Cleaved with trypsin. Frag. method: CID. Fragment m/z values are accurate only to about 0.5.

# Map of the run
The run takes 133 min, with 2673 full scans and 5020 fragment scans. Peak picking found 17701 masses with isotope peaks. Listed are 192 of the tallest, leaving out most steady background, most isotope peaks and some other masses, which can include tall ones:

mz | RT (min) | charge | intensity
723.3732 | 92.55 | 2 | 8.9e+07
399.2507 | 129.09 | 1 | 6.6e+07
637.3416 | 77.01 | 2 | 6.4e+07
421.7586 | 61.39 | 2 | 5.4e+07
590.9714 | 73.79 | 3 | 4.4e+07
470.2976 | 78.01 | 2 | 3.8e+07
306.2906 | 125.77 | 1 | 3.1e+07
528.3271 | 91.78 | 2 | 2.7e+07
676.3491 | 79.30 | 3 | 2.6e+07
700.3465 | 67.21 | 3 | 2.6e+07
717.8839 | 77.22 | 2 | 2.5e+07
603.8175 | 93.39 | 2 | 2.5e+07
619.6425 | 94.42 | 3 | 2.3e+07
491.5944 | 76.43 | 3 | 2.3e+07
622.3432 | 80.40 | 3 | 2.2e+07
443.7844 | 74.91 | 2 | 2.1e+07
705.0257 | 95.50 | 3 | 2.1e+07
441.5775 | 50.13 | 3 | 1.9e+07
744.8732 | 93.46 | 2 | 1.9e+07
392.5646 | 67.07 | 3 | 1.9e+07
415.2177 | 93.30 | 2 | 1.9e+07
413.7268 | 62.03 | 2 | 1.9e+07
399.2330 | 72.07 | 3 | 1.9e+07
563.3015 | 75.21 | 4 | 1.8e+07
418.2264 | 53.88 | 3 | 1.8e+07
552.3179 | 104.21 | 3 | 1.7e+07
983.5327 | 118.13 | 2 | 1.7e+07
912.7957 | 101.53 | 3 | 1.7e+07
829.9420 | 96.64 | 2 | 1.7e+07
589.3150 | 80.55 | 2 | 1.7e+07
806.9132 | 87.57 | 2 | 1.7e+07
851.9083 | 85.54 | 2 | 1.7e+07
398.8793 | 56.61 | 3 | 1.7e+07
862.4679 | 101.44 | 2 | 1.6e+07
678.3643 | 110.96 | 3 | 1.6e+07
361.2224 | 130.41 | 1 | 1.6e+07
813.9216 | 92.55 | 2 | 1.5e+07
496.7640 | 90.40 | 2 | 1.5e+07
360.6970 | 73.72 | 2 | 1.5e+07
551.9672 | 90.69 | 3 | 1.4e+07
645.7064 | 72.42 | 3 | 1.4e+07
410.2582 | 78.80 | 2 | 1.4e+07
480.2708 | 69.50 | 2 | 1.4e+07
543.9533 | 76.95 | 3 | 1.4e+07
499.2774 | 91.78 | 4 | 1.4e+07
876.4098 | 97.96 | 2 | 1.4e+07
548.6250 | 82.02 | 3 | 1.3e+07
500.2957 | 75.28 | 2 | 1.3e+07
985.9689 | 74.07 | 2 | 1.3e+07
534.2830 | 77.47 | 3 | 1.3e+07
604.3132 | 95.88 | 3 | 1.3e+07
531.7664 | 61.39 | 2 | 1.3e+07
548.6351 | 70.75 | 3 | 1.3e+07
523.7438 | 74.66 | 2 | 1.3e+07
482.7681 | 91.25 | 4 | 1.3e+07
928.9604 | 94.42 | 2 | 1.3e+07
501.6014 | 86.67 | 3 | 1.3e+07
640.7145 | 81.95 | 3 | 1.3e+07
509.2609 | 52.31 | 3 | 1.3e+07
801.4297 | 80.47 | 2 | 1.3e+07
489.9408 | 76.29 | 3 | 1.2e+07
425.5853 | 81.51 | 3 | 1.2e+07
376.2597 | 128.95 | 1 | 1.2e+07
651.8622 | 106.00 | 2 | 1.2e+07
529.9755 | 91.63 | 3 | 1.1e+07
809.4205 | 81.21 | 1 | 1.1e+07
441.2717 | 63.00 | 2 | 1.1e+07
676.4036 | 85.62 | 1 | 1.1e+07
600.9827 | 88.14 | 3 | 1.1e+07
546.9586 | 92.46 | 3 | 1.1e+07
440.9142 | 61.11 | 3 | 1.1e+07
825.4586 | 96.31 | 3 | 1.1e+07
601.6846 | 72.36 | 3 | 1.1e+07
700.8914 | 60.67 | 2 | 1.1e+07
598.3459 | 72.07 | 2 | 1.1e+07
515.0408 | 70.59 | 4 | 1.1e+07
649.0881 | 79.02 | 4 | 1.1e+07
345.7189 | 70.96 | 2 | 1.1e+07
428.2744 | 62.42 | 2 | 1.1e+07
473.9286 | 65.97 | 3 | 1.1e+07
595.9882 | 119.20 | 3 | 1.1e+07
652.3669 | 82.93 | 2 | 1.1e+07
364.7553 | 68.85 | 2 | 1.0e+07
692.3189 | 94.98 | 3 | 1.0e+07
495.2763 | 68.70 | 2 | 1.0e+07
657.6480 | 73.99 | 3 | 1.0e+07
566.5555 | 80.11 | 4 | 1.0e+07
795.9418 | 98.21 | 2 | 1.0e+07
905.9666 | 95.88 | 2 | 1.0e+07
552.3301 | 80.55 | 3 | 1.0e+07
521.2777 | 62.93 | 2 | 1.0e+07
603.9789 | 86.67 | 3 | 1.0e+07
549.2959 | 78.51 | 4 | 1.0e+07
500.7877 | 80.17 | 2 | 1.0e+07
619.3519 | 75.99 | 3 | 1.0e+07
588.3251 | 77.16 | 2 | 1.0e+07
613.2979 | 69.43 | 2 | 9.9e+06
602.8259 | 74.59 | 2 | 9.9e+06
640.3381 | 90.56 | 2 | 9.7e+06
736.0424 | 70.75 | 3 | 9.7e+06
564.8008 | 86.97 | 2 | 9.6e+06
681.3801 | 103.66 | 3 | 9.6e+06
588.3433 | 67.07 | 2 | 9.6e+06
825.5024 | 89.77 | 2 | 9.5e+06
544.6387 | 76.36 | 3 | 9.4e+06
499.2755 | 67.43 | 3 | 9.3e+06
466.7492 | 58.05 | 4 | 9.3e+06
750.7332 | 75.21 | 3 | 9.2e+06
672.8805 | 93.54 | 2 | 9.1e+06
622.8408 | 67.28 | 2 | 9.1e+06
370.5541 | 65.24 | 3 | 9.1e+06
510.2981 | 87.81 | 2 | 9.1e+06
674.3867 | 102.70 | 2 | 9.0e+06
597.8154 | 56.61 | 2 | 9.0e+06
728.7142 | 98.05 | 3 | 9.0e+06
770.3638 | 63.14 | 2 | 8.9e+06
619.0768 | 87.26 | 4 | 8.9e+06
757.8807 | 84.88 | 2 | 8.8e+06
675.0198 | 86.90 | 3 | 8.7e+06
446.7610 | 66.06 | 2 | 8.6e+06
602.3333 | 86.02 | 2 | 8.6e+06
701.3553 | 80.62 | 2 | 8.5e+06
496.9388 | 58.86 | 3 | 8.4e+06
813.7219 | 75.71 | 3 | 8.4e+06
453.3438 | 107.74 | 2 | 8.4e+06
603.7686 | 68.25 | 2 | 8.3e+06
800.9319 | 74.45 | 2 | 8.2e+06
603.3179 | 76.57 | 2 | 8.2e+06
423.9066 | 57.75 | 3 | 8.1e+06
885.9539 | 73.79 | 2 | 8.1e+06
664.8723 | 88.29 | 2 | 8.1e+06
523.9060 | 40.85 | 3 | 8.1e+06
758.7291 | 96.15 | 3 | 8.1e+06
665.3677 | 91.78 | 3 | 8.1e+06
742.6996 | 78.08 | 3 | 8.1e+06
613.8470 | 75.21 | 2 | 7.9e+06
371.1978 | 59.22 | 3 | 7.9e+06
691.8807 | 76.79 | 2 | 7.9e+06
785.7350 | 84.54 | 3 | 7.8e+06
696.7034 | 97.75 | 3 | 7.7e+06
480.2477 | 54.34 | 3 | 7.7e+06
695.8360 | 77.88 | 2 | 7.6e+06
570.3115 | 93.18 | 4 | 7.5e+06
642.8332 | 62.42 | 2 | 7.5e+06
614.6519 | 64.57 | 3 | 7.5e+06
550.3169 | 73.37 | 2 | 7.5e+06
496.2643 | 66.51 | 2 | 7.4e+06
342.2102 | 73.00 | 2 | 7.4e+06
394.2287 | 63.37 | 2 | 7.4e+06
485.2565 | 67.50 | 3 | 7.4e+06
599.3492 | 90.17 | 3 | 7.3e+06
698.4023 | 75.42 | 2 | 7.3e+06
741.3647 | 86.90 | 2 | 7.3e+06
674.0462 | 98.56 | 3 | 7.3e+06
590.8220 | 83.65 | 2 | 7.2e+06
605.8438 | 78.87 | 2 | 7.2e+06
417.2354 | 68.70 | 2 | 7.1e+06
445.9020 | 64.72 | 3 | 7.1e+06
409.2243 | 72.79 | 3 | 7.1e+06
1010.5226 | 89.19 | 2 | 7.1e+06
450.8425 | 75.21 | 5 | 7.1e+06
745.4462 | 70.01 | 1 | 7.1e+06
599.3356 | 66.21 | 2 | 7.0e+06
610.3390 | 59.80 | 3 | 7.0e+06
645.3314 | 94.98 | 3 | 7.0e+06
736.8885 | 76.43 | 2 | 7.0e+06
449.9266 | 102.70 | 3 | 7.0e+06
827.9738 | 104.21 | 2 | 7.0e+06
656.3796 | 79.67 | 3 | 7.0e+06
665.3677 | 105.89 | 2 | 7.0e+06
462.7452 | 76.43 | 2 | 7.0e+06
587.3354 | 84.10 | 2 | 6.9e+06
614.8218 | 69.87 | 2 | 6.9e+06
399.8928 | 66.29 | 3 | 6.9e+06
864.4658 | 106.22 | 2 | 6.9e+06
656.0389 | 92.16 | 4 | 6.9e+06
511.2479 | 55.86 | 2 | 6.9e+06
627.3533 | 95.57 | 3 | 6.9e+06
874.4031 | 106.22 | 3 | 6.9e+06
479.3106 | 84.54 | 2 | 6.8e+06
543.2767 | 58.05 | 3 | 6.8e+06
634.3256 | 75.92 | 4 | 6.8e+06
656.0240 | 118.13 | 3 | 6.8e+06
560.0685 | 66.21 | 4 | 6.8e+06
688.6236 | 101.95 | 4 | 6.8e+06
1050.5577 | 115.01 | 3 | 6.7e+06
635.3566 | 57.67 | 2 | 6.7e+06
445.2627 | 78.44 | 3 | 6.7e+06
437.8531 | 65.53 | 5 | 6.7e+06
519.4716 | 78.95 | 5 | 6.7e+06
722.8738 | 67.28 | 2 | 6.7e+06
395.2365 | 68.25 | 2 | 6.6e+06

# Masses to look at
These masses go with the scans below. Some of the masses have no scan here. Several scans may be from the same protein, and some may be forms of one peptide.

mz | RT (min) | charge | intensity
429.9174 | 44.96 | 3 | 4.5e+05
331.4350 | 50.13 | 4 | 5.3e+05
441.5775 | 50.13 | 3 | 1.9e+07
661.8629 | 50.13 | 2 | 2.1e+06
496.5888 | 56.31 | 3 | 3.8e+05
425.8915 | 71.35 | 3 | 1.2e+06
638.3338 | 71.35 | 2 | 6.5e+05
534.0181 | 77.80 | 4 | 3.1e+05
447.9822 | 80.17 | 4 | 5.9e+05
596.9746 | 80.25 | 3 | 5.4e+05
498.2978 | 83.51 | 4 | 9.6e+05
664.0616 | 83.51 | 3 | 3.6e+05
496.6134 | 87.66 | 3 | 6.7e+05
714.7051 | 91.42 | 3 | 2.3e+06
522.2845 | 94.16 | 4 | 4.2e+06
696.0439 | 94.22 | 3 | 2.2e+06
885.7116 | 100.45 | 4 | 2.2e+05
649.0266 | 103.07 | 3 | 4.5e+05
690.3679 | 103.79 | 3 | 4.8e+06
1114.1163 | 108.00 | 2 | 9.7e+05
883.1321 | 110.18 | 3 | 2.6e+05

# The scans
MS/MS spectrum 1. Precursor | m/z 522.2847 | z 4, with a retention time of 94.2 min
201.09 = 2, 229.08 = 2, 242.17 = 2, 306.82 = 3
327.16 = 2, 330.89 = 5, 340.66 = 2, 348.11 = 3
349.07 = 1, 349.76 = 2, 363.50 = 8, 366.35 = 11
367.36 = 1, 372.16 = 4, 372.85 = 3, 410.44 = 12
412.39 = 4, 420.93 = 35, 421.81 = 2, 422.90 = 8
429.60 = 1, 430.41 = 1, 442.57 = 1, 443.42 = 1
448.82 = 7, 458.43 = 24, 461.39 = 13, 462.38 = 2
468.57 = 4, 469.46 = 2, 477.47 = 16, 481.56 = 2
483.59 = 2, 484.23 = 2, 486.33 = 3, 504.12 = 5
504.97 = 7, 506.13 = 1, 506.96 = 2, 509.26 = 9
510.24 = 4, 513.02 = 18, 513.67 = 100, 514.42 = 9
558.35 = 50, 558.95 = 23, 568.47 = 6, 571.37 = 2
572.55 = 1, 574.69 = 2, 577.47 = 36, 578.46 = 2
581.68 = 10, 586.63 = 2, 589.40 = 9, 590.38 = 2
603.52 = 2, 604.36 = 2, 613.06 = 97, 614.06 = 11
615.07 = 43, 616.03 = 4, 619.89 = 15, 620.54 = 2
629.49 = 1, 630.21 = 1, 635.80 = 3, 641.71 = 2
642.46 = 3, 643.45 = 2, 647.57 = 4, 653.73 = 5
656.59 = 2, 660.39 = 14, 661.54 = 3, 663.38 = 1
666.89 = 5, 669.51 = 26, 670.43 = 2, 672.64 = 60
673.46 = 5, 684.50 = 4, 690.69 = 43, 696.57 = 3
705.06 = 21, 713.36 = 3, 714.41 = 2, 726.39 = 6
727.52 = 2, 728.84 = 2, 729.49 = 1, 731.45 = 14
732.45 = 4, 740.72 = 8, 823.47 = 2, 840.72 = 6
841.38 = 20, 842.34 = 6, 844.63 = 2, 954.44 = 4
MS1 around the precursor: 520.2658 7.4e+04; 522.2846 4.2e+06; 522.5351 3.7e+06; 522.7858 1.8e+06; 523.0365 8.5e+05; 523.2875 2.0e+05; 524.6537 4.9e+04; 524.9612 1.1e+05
Peak labels:
- y(3) +NSK, 348.11
- y(4) +L, 461.39
- y(5) +K, 589.40
- y(6) +A, 660.39
- y(7) +A, 731.45
- y(7)^2+, 366.35
- y(8) +L, 844.63
- y(9)^2+ +A, 458.43
- y(11)^2+ +AE, 558.35
- y(12)^2+ +L, 615.07
- y(12)^3+, 410.44
- y(13)^2+ +D, 672.64
- y(16)^3+ +REL, 581.68
- y(17)^3+ +D, 619.89
- y(5)-H2O, 571.37
- b(3)-H2O, 327.16
- b(6)-NH3, 726.39
- b(7)-NH3, 841.38
- b(8)-NH3, 954.44
- b(9)-H2O^2+, 513.02
- b(10)-H2O^2+, 577.47
- b(12)-H2O^2+, 669.51
- b(13)-H2O^2+, 705.06
- y(4) isotope, 462.38
- y(5) isotope, 590.38
- y(6) isotope, 661.54
- b(6)-NH3 isotope, 727.52
- y(7) isotope, 732.45
- b(7)-NH3 isotope, 842.34
Possible sequences: {"QTDRELDLAEALAAKLNSK": "99%"}

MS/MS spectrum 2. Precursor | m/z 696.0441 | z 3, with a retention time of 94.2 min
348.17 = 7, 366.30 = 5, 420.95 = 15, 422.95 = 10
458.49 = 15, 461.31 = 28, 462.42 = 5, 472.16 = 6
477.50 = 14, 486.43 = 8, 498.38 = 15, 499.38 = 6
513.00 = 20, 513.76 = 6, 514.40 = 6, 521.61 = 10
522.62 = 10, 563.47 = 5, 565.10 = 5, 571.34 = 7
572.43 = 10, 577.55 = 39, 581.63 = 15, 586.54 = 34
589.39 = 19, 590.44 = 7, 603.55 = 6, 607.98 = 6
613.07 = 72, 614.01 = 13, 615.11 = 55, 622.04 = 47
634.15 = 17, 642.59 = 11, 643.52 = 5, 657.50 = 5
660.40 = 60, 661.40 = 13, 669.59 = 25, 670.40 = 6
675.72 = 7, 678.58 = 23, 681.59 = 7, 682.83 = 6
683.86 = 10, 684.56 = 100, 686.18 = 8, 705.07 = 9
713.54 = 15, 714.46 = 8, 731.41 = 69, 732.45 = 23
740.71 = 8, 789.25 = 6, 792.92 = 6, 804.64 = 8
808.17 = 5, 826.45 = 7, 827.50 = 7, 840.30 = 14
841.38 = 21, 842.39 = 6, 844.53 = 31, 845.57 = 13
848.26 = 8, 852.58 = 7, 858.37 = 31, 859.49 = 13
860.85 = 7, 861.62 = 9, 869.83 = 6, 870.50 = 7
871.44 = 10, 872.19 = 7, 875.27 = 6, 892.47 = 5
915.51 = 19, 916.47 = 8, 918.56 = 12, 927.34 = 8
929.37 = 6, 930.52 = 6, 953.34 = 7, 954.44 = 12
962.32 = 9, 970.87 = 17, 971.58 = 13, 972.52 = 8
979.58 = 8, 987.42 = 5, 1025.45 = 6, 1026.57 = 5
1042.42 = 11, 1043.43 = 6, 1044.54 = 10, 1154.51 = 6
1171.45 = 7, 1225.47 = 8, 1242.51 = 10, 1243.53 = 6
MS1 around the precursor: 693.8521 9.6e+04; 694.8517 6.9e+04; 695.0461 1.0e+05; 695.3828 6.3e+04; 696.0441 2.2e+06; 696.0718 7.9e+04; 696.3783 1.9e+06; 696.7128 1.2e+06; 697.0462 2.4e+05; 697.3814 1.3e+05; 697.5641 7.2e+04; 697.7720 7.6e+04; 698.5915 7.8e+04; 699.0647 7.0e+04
The same neutral mass as scan 1, at another charge and at about the same time. Recurring here: scan 1's y(4), y(5), y(6), y(7), y(8), y(9)^2+, y(12)^2+ and y(16)^3+.
Peak labels:
- y(3) +NSK, 348.17
- y(4) +L, 461.31
- y(5) +K, 589.39
- y(6) +A, 660.40
- y(7) +A, 731.41
- y(8) +L, 844.53
- y(8)^2+, 422.95
- y(9) +A, 915.51
- y(9)^2+, 458.49
- y(10) +E, 1044.54
- y(12)^2+ +LA, 615.11
- y(16)^2+, 871.44
- y(16)^3+, 581.63
- y(18)^2+ +TD, 979.58
- b(7), 858.37
- b(9) +LA, 1042.42
- b(10)^2+ +E, 586.54
- b(11) +A, 1242.51
- b(11)^2+, 622.04
- b(12)^2+ +L, 678.58
- b(17)^2+, 927.34
- y(5)-H2O, 571.34
- y(8)-NH3, 827.50
- b(7)-H2O, 840.30
- b(7)-NH3, 841.38
- b(8)-NH3, 954.44
- b(9)-NH3, 1025.45
- b(10)-NH3, 1154.51
- b(10)-H2O^2+, 577.55
- b(13)-H2O^2+, 705.07
- b(15)-H2O^2+, 804.64
- b(8)^2+ or y(14)^3+, 486.43
- y(4) isotope, 462.42
- y(5) isotope, 590.44
- y(6) isotope, 661.40
- y(7) isotope, 732.45
- b(7)-NH3 isotope, 842.39
- y(8) isotope, 845.57
- b(7) isotope, 859.49
- y(9) isotope, 916.47
- b(9) isotope, 1043.43
- b(11) isotope, 1243.53
Possible sequences: {"QTDRELDLAEALAAKLNSK": "99%"}

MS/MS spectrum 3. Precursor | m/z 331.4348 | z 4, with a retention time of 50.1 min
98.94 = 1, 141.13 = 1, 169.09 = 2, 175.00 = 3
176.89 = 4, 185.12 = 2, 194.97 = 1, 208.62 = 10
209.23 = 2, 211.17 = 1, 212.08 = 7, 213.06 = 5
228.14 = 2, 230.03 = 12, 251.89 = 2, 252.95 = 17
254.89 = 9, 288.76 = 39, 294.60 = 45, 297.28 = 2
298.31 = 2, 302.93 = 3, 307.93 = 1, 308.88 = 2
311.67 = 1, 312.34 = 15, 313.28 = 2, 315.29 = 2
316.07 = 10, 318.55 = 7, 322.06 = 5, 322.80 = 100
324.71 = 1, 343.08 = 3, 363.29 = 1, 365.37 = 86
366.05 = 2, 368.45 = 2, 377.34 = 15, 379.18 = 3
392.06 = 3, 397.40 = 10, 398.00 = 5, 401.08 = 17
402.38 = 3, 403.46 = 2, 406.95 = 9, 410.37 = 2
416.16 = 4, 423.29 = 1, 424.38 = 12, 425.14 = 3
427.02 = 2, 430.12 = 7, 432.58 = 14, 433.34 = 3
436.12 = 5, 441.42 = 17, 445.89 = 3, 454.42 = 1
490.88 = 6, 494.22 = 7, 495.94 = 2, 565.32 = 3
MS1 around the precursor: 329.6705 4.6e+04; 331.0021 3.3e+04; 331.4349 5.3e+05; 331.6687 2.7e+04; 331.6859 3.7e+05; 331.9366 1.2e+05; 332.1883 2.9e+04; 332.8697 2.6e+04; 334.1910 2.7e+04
Peak labels:
- y(3) +LRK, 416.16
- y(3)^2+, 208.62
- y(5)^2+ +AE, 308.88
- y(6)^2+ +H, 377.34
- y(7)^2+ +Q, 441.42
- y(7)^3+, 294.60
- y(8)^2+ +V, 490.88
- y(9)^3+ +I, 365.37
- b(2) +DN, 230.03
- b(3) +I, 343.08
- b(2)-H2O, 212.08
Possible sequences: {"DNIVQHAELRK": "99%"}

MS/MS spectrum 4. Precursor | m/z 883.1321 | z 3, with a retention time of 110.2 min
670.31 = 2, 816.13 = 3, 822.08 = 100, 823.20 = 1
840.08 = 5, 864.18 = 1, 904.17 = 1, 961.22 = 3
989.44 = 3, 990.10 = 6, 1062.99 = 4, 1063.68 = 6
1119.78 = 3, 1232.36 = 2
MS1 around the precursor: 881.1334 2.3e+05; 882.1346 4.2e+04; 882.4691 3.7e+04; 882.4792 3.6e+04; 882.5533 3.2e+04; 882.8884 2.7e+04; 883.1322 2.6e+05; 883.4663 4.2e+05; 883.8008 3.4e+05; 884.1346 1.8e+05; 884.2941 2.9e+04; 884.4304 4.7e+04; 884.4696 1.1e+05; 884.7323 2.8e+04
Peak labels:
- y(19)^2+, 989.44
- y(20)^2+ +F, 1062.99
- y(21)^2+ +L, 1119.78
- y(23)^3+ +PQ, 822.08
- b(6), 670.31
- b(17)-H2O^2+, 840.08
Possible sequences: {"AIPQLFGDGWVVVGDAAQLNNAVHR": "90%"}

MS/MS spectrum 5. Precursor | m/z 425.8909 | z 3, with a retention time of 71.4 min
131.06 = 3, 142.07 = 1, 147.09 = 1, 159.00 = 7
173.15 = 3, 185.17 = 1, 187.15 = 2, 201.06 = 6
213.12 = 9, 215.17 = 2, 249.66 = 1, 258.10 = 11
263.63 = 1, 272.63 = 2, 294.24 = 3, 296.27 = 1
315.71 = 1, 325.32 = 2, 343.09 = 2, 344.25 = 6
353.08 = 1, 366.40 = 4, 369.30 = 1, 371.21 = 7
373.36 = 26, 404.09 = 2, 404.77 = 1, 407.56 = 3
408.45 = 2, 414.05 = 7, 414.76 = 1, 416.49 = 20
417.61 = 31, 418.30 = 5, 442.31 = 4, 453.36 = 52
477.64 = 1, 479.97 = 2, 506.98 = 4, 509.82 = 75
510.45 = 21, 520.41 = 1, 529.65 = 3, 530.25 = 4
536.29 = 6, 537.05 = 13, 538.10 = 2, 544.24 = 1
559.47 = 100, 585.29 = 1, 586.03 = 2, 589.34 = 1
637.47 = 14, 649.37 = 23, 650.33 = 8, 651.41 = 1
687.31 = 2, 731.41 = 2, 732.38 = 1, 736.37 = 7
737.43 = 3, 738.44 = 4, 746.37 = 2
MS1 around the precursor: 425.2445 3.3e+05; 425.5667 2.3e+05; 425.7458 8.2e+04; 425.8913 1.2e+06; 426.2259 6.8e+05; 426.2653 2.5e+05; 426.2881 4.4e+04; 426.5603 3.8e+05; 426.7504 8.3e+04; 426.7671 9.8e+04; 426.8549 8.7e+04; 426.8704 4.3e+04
Peak labels:
- y(7)^2+, 344.25
- y(8)^2+ +F, 417.61
- y(9)^2+ +A, 453.36
- y(10)^2+ +I, 509.82
- y(11)^2+ +V, 559.47
- y(11)^3+, 373.36
- b(2) +SA, 159.00
- b(3) +V, 258.10
- b(4) +I, 371.21
- b(5) +A, 442.31
- y(2)-NH3, 215.17
- a(2), 131.06
Possible sequences: {"SAVIAFGGGFHGR": "99%"}

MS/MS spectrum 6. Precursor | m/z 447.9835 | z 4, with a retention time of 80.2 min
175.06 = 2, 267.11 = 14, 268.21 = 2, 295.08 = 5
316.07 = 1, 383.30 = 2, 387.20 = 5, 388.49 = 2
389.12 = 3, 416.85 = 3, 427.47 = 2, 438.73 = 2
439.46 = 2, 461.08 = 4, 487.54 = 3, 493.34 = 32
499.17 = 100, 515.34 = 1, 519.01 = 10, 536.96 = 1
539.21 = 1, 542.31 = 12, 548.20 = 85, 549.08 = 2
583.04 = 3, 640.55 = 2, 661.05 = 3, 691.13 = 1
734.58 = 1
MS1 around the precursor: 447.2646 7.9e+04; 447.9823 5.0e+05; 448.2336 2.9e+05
Peak labels:
- y(3) +PDR, 387.20
- y(7)^2+, 416.85
- y(9)^2+ +GF, 519.01
- y(10)^2+ +K, 583.04
- y(10)^3+, 389.12
- y(11)^2+ +D, 640.55
- y(11)^3+, 427.47
- y(12)^3+ +T, 461.08
- y(14)^3+ +FN, 548.20
- b(2) +FF, 295.08
- a(2), 267.11
- y(14)-H2O^3+ or y(14)-NH3^3+, 542.31
Possible sequences: {"FFNTDKGFGFIKPDR": "99%"}

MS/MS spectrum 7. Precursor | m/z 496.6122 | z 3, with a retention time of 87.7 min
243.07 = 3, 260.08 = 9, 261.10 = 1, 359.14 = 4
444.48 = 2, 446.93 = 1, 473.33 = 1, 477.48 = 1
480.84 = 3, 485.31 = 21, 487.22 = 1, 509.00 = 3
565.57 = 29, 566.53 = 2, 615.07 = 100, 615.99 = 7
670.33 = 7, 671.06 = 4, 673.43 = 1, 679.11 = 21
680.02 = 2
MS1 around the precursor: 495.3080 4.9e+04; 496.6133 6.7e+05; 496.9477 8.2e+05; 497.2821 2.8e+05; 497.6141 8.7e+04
Peak labels:
- y(4), 473.33
- y(6) +AE, 673.43
- y(9)^2+ +ETL, 509.00
- y(10)^2+ +I, 565.57
- y(11)^2+ +V, 615.07
- y(12)^2+ +Q, 679.11
- b(2) +MQ, 260.08
- b(3) +V, 359.14
- b(2)-NH3, 243.07
Possible sequences: {"MQVIETLAEGLKR": "99%"}

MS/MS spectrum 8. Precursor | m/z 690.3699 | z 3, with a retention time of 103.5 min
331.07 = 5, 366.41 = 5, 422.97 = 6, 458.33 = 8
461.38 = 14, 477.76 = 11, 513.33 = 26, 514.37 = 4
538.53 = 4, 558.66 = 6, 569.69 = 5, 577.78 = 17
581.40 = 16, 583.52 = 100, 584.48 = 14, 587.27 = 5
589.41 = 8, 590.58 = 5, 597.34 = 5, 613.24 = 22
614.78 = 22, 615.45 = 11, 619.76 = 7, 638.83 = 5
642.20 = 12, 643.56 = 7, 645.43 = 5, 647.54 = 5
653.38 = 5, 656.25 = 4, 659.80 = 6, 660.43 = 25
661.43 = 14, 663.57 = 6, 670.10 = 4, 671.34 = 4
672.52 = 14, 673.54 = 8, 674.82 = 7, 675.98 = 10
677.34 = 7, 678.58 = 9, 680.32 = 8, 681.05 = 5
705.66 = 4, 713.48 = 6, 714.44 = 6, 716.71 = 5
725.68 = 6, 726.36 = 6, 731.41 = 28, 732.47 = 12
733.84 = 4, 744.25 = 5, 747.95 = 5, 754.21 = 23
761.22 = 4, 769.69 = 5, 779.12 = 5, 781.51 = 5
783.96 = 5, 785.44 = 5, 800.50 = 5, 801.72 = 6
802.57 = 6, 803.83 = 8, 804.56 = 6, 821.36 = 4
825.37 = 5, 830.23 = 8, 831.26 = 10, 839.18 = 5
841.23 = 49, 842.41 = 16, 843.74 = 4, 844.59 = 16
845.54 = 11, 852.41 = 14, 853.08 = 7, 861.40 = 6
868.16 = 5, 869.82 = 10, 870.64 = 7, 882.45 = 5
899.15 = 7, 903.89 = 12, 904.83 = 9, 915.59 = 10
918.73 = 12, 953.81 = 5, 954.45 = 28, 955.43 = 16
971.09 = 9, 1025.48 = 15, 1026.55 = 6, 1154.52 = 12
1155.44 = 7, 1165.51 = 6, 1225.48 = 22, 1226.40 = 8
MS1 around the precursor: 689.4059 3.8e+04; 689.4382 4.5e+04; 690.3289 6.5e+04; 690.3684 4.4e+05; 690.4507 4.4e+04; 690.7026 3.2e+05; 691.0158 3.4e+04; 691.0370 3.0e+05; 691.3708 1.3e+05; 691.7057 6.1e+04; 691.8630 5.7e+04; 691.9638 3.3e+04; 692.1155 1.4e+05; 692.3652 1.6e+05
Against scan 1, the neutral mass is about 17.02 Da lighter. Recurring here: that scan's y(5), y(6), y(7), y(8), y(9)^2+, y(12)^2+, y(13)^2+ and y(16)^3+.
Peak labels:
- y(4), 461.38
- y(5) +K, 589.41
- y(6) +A, 660.43
- y(7) +A, 731.41
- y(8) +L, 844.59
- y(9) +A, 915.59
- y(9)^2+, 458.33
- y(12)^2+ +LAE, 614.78
- y(13)^2+ +D, 672.52
- y(16)^3+ +REL, 581.40
- b(6), 726.36
- b(7) +D, 841.23
- b(8) +L, 954.45
- b(8)^2+, 477.76
- b(9) +A, 1025.48
- b(9)^2+, 513.33
- b(10) +E, 1154.52
- b(10)^2+, 577.78
- b(11) +A, 1225.48
- b(17)^2+, 918.73
- y(7)-NH3, 714.44
- b(16)-H2O^2+, 852.41
- b(5) or b(11)^2+, 613.24
- y(6) isotope, 661.43
- y(7) isotope, 732.47
- b(7) isotope, 842.41
- b(8) isotope, 955.43
- b(10) isotope, 1155.44
- b(11) isotope, 1226.40
Possible sequences: {"(pyro)-QTDRELDLAEALAAKLNSK": "99%"}

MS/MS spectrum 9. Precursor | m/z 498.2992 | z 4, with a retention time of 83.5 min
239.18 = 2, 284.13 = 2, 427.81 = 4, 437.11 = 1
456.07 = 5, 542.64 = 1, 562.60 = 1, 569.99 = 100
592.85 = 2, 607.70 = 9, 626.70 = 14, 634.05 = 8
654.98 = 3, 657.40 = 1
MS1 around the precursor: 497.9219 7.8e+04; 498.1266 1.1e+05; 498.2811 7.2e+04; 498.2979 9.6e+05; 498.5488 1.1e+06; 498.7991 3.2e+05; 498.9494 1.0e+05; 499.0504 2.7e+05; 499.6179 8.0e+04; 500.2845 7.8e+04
Peak labels:
- y(15)^3+, 569.99
- y(16)^3+ +I, 607.70
- y(17)^3+ +G, 626.70
Possible sequences: {"LGIPLREQEILAGVEKPK": "90%"}

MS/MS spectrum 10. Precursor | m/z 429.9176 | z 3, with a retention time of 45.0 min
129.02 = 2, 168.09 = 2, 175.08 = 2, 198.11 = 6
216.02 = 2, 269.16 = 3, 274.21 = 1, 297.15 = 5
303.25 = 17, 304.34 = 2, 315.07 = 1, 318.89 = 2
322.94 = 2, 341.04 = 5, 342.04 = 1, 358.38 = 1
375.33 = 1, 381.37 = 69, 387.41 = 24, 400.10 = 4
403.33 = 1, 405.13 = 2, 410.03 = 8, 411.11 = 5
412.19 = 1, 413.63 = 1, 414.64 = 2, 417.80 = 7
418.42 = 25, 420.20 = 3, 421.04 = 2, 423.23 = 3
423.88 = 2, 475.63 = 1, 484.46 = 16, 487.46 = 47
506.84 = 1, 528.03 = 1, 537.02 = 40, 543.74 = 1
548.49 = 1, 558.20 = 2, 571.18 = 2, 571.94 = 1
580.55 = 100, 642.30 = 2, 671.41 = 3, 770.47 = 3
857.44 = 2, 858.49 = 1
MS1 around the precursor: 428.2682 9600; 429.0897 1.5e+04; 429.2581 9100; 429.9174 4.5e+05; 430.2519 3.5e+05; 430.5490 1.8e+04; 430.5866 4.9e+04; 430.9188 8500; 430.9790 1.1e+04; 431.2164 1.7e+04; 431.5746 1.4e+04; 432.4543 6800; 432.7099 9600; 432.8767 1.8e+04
Peak labels:
- y(1) +R, 175.08
- y(2) +K, 303.25
- y(3) +D, 418.42
- y(8)^2+, 487.46
- y(9)^2+ +V, 537.02
- y(10)^2+ +S, 580.55
- y(10)^3+, 387.41
- b(2) +GA, 129.02
- y(10)-H2O^3+, 381.37
- b(3)-H2O, 198.11
- b(4)-H2O, 297.15
- b(5)-H2O, 410.03
- b(10)-H2O^2+, 484.46
Possible sequences: {"GASVINTVKDKR": "99%"}

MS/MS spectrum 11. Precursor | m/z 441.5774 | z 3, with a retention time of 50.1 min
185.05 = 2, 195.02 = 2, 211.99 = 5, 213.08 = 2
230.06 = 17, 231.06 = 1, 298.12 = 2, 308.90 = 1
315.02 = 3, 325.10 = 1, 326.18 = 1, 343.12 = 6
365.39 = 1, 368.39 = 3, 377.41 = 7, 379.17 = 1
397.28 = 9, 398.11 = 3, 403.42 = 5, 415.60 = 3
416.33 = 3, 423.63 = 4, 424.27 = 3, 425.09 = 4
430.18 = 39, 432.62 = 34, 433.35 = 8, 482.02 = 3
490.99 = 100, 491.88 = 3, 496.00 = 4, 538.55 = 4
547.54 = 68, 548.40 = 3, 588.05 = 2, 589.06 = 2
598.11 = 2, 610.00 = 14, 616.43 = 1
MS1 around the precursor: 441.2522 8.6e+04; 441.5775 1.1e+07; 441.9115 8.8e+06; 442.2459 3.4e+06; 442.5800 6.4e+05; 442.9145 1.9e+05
Same neutral mass as scan 3, in a different charge state and at about the same time. Recurring here: that scan's b(2), b(3), y(3), y(6)^2+ and y(8)^2+.
Peak labels:
- y(3) +LRK, 416.33
- y(6)^2+ +HAE, 377.41
- y(8)^2+ +VQ, 490.99
- y(9)^2+ +I, 547.54
- b(2) +DN, 230.06
- b(3) +I, 343.12
- y(10)-H2O^3+, 397.28
- b(2)-H2O, 211.99
- b(4)-H2O, 424.27
- b(4)-NH3, 425.09
Possible sequences: {"DNIVQHAELRK": "99%"}

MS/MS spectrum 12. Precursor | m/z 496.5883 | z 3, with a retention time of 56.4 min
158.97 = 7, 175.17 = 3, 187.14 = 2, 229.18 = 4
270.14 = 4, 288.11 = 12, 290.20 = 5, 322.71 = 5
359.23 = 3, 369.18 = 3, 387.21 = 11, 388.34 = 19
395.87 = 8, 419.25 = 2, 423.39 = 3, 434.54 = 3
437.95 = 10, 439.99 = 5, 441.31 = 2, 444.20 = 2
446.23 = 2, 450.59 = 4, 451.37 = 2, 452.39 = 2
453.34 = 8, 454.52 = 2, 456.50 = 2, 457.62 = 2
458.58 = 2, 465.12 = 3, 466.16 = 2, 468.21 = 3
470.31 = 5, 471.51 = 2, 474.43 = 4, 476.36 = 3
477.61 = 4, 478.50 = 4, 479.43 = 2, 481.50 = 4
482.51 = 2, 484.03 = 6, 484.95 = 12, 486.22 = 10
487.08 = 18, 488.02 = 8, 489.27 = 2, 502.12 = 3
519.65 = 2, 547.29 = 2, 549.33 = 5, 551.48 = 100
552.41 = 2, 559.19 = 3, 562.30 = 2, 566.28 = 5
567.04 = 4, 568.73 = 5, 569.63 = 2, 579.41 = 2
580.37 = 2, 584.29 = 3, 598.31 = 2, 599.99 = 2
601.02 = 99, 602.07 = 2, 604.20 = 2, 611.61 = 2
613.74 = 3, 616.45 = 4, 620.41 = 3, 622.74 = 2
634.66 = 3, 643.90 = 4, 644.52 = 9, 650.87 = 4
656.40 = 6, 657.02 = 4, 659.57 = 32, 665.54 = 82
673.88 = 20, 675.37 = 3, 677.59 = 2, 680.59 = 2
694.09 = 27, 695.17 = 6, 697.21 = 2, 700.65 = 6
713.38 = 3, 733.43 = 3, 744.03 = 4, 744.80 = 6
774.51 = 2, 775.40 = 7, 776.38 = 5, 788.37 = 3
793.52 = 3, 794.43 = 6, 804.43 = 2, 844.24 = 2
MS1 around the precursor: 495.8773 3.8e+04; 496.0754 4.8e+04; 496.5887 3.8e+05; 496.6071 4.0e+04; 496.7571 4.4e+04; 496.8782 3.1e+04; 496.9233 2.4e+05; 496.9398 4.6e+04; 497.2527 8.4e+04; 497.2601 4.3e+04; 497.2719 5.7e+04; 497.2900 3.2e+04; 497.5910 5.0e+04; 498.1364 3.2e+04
Peak labels:
- y(1) +R, 175.17
- y(2) +D, 290.20
- y(4) +KE, 547.29
- y(5) +P, 644.52
- y(6) +M, 775.40
- y(6)^2+, 388.34
- y(7)^2+ +V, 437.95
- y(9)^2+ +VQ, 551.48
- y(10)^2+ +V, 601.02
- y(11)^2+ +E, 665.54
- y(12)^2+ +G, 694.09
- b(3) +TGE, 288.11
- b(4) +V, 387.21
- b(5) +V, 486.22
- b(7) +QV, 713.38
- b(3)-H2O, 270.14
- b(4)-H2O, 369.18
- b(5)-H2O, 468.21
Possible sequences: {"TGEVVQVMPKEDR": "99%"}

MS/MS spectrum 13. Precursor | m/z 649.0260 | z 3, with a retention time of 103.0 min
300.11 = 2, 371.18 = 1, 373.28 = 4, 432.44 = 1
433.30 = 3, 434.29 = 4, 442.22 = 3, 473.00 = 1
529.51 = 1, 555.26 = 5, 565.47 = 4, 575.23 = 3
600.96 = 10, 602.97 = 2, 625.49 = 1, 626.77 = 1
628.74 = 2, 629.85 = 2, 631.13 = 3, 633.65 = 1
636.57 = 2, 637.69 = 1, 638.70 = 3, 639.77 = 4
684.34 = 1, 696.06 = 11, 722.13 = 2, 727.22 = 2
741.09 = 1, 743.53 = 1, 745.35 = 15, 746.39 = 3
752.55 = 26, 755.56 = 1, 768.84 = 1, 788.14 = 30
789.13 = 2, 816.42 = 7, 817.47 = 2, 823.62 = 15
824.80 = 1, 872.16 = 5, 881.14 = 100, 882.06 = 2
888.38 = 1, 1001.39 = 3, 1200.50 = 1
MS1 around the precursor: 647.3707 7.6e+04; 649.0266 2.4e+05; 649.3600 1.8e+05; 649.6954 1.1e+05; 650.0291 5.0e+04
Peak labels:
- y(7), 745.35
- y(7)^2+, 373.28
- y(8) +A, 816.42
- y(11)^2+ +FLK, 602.97
- y(13)^2+ +DA, 696.06
- y(14)^2+ +I, 752.55
- y(15)^2+ +A, 788.14
- y(16)^2+ +A, 823.62
- y(17)^2+ +D, 881.14
- b(3) +ALD, 300.11
- b(4) +A, 371.18
- b(5) +A, 442.22
- b(6) +I, 555.26
- b(9) +DAF, 888.38
- b(10) +L, 1001.39
- b(11)^2+ +K, 565.47
- b(12)^2+ +A, 600.96
- y(7) isotope, 746.39
- y(8) isotope, 817.47
Possible sequences: {"ALDAAIDAFLKAPTDATLK": "99%"}

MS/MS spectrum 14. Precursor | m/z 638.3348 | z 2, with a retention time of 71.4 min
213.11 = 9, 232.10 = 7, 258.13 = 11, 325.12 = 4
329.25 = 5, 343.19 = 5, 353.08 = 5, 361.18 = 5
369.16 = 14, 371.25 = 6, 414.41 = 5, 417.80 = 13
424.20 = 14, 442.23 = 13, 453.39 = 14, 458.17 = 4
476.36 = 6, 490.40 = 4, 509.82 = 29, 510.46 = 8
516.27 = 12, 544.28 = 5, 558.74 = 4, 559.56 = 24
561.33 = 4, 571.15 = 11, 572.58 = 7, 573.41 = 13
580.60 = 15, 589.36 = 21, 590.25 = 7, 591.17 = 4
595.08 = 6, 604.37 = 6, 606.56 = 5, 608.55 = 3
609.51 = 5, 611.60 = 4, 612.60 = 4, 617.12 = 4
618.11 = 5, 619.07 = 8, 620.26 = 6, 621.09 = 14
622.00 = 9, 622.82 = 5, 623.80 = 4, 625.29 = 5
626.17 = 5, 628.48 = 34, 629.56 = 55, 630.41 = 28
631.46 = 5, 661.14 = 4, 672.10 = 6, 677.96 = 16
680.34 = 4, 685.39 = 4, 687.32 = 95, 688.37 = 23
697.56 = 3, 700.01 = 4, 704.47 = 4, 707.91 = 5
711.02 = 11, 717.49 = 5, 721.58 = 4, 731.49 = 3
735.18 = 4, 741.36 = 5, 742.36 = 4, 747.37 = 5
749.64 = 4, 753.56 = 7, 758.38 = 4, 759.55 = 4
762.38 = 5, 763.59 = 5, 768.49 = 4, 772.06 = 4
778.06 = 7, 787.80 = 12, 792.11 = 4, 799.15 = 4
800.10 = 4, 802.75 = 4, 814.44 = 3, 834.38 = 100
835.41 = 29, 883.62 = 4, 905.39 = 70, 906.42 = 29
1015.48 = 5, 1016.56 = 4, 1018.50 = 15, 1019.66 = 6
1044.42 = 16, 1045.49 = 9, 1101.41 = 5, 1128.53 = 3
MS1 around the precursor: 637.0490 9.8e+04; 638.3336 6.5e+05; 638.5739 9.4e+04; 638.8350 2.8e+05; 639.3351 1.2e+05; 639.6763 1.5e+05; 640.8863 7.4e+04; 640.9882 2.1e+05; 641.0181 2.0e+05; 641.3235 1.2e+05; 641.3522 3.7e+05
Same neutral mass as scan 5, in a different charge state and at about the same time. The peaks in common include that scan's b(3), b(4), b(5), y(8)^2+, y(9)^2+, y(10)^2+ and y(11)^2+.
Peak labels:
- y(2) +GR, 232.10
- y(3) +H, 369.16
- y(4) +F, 516.27
- y(5) +G, 573.41
- y(7) +GG, 687.32
- y(8) +F, 834.38
- y(8)^2+, 417.80
- y(9) +A, 905.39
- y(9)^2+, 453.39
- y(10) +I, 1018.50
- y(10)^2+, 509.82
- y(11)^2+ +V, 559.56
- b(3) +SAV, 258.13
- b(4) +I, 371.25
- b(5) +A, 442.23
- b(6) +F, 589.36
- b(11), 1044.42
- b(5)-H2O, 424.20
- b(8)-H2O, 685.39
- a(4), 343.19
- a(6), 561.33
- precursor-H2O^2+, 629.56
- b(6) isotope, 590.25
- y(7) isotope, 688.37
- y(8) isotope, 835.41
- y(9) isotope, 906.42
- y(10) isotope, 1019.66
- b(11) isotope, 1045.49
Possible sequences: {"SAVIAFGGGFHGR": "99%"}

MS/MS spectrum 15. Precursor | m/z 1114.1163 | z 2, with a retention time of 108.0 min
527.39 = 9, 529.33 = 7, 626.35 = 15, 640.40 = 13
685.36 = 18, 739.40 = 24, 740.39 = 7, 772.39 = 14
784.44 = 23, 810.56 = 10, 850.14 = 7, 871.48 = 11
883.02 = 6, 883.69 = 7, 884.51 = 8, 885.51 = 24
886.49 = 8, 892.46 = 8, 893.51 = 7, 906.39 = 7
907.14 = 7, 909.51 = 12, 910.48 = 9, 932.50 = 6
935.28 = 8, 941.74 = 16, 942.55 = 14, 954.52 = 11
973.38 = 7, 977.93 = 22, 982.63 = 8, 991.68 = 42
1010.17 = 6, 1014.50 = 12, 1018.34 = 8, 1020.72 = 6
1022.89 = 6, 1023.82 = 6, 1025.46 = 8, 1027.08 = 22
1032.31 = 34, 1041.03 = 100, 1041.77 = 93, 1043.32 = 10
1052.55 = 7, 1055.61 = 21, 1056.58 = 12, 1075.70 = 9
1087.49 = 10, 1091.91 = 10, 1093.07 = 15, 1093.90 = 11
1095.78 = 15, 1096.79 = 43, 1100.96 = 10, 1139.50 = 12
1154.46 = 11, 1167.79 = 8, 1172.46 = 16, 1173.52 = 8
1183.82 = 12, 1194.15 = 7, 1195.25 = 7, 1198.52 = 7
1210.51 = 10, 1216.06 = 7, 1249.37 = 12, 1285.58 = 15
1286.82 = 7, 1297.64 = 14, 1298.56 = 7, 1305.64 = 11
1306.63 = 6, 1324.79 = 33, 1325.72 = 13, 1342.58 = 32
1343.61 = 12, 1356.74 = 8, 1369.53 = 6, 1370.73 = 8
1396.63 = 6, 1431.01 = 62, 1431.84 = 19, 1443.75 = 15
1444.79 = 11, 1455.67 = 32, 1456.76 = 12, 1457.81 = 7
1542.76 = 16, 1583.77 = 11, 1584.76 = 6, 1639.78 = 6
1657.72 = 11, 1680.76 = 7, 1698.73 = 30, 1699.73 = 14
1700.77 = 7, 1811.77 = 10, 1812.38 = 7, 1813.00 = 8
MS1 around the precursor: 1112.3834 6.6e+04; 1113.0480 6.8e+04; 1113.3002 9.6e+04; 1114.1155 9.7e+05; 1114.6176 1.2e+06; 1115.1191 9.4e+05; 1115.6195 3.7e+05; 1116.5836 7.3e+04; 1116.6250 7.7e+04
Peak labels:
- y(5), 529.33
- y(7) +KD, 772.39
- y(8) +L, 885.51
- y(10) +GI, 1055.61
- y(12) +TE, 1285.58
- y(13) +A, 1356.74
- y(14) +S, 1443.75
- y(15) +V, 1542.76
- y(16) +D, 1657.72
- y(19)^2+ +LEK, 1014.50
- b(6), 685.36
- b(7) +V, 784.44
- b(8) +S, 871.48
- b(10) +AT, 1043.32
- b(11) +E, 1172.46
- b(13) +GI, 1342.58
- b(14) +L, 1455.67
- b(15) +K, 1583.77
- b(16) +D, 1698.73
- b(17) +I, 1811.77
- b(17)^2+, 906.39
- b(19)^2+ +GL, 991.68
- b(20)^2+ +V, 1041.03
- y(6)-H2O, 626.35
- y(16)-H2O, 1639.78
- b(10)-H2O, 1025.46
- b(11)-H2O, 1154.46
- b(16)-H2O, 1680.76
- y(8) isotope, 886.49
- y(10) isotope, 1056.58
- b(11) isotope, 1173.52
- b(13) isotope, 1343.61
- y(14) isotope, 1444.79
- b(14) isotope, 1456.76
- b(15) isotope, 1584.76
- b(16) isotope, 1699.73
Possible sequences: {"AQLEKDVSATEGILKDIGLVQ": "99%"}

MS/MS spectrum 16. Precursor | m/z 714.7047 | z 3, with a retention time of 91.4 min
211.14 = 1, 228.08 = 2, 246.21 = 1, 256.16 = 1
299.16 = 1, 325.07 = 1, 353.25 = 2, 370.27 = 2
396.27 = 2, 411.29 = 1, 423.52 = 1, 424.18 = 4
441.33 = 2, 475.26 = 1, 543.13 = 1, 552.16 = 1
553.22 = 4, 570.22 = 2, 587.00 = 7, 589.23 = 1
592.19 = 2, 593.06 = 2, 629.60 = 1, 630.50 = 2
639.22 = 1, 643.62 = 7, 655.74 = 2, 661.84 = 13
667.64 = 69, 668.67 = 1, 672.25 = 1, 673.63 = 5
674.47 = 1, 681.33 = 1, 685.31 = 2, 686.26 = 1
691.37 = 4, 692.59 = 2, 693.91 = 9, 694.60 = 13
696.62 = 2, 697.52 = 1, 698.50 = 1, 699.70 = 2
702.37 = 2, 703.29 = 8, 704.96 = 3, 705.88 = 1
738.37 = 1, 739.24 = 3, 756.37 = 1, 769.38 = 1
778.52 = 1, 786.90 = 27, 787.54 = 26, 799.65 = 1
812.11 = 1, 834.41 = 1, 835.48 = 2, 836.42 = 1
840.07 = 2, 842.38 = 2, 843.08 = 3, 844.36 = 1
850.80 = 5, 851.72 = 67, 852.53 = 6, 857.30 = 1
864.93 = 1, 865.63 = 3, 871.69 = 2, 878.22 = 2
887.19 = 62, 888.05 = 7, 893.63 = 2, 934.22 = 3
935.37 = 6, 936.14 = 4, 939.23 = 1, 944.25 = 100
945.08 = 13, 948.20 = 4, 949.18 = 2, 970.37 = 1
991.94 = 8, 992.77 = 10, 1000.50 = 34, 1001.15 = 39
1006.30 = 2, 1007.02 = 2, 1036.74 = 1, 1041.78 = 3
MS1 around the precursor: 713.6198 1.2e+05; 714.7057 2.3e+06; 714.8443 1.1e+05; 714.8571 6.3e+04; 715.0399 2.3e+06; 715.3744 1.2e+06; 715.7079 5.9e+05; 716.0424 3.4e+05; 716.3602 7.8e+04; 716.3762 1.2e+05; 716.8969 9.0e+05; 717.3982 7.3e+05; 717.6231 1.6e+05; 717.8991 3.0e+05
Peak labels:
- y(9)^2+, 587.00
- y(10)^2+ +L, 643.62
- y(11)^2+ +T, 693.91
- y(12)^2+ +W, 786.90
- y(13)^2+ +E, 851.72
- y(14)^2+ +A, 887.19
- y(15)^2+ +N, 944.25
- y(16)^2+ +L, 1000.50
- y(16)^3+, 667.64
- b(5), 441.33
- b(5)-NH3, 424.18
- b(6)-NH3, 553.22
- y(16)-NH3^3+ or y(16)-H2O^3+, 661.84
Possible sequences: {"AALNAEWTLSLQYYNTRK": "99%"}

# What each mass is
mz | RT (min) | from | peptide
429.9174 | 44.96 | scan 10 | GASVINTVKDKR
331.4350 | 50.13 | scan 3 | DNIVQHAELRK
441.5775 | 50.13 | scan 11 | DNIVQHAELRK
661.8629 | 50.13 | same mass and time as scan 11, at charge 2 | DNIVQHAELRK
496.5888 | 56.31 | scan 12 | TGEVVQVMPKEDR
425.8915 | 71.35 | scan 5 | SAVIAFGGGFHGR
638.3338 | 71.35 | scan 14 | SAVIAFGGGFHGR
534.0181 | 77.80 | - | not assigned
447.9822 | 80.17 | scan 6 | FFNTDKGFGFIKPDR
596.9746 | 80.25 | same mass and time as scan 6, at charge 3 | FFNTDKGFGFIKPDR
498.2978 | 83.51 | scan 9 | LGIPLREQEILAGVEKPK
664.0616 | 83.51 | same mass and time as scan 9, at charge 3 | LGIPLREQEILAGVEKPK
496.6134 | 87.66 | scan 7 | MQVIETLAEGLKR
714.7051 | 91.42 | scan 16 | AALNAEWTLSLQYYNTRK
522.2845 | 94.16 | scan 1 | QTDRELDLAEALAAKLNSK
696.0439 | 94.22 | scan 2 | QTDRELDLAEALAAKLNSK
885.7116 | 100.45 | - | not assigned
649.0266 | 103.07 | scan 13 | ALDAAIDAFLKAPTDATLK
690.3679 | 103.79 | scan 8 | (pyro)-QTDRELDLAEALAAKLNSK
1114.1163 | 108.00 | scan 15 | AQLEKDVSATEGILKDIGLVQ
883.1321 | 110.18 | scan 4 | AIPQLFGDGWVVVGDAAQLNNAVHR